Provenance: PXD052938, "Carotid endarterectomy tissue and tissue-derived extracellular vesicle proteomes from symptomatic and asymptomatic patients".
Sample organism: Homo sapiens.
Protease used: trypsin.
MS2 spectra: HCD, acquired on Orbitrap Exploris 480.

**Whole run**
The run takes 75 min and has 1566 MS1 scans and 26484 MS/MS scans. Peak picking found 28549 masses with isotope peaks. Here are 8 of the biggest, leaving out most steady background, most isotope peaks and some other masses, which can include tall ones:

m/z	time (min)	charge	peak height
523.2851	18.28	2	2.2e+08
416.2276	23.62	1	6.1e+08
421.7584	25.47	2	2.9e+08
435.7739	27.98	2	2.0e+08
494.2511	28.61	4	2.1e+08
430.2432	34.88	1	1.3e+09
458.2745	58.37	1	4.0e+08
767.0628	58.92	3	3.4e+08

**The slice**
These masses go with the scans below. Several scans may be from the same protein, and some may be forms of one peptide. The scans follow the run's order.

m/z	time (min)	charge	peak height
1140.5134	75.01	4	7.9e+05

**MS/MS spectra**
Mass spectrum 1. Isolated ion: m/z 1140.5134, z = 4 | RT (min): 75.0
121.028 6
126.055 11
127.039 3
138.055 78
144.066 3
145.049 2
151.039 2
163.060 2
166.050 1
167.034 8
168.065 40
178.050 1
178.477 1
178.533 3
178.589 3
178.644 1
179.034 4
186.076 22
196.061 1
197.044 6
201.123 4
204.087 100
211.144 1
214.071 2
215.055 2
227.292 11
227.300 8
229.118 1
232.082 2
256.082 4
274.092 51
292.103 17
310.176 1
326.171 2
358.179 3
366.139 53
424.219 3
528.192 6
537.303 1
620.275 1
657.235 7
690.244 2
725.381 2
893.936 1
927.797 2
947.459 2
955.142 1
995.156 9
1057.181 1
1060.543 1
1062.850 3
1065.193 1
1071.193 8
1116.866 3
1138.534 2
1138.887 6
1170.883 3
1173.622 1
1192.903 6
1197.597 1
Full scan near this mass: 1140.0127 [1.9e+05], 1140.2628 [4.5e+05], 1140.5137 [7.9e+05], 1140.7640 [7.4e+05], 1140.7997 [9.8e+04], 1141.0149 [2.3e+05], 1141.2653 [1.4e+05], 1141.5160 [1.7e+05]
Annotated peaks: 310.176 is y2+ +YK, 424.219 is y3+ +N, 537.303 is y4+ +I, 725.381 is y6+ +ST, 229.118 is b2+ +DL, 326.171 is b3+ +P, 947.459 is b8+, 1060.543 is b9+ +L, 1173.622 is b10+ +I, 201.123 is a2+, 138.055 is HexNAc fragment, 144.066 is HexNAc fragment, 168.065 is HexNAc-2H2O, 186.076 is HexNAc-H2O, 204.087 is HexNAc, 274.092 is NeuAc-H2O, 292.103 is NeuAc, 366.139 is HexHexNAc, 528.192 is Hex2HexNAc, 657.235 is HexHexNAcNeuAc, 1071.193 is Y1+++, 1138.887 is Y2+++, 1192.903 is Y3+++, 211.144 is internal LP, 358.179 is internal PIM[+15.9949], 620.275 is internal PIM[+15.9949]FD
Peptide call: DLPIM[+15.9949]FDVLIHDPSHFLN[+1548.5448]YSTINYK as its M+2 isotope
Certainty: 0.90
From: Transmembrane glycoprotein NMB (GPNMB, Q14956)

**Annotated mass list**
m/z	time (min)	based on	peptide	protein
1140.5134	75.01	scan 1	DLPIM[+15.9949]FDVLIHDPSHFLN[+1548.5448]YSTINYK as its M+2 isotope	GPNMB